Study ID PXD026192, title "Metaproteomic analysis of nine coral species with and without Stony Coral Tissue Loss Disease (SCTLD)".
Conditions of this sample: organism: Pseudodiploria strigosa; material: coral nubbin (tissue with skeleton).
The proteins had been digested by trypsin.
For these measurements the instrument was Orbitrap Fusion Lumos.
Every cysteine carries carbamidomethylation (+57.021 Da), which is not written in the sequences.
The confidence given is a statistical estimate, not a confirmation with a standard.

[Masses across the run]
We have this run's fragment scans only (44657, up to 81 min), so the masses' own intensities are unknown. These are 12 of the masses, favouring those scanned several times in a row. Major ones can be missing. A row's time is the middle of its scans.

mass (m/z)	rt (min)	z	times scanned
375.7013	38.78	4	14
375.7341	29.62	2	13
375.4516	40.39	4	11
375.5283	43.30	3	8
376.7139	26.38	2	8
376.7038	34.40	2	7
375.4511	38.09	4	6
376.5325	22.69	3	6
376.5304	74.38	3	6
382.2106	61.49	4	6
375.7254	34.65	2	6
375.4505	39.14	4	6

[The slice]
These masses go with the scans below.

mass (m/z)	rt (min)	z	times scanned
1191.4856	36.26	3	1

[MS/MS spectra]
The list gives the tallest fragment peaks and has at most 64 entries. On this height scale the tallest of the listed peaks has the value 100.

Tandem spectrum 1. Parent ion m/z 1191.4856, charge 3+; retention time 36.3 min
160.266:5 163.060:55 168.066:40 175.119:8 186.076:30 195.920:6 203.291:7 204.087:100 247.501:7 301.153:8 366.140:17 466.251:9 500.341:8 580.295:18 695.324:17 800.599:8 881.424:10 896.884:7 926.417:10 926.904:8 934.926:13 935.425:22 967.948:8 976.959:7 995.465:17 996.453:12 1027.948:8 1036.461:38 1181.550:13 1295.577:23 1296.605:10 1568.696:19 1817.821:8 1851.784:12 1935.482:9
Proposed sequence: SN[Glycan:HexNAc2Hex8]VSWNWNSVDNGPHR at M+1
P(correct): 90%
Peak labels: 204.087 (oxonium HexNAc), 168.066 (oxonium HexNAc-2H2O), 1036.461 (Y1(2+)), 186.076 (oxonium HexNAc-H2O), 1295.577 (y11), 935.425 (Y0(2+) 13C), 1568.696 (y13), 580.295 (y5), 695.324 (y6), 366.140 (oxonium HexHexNAc), 995.465 (y9), 1181.550 (y10), 934.926 (Y0(2+)), 881.424 (y8), 466.251 (y4), 175.119 (y1), 301.153 (b3)

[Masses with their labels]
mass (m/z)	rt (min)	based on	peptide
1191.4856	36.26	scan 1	SN[Glycan:HexNAc2Hex8]VSWNWNSVDNGPHR at M+1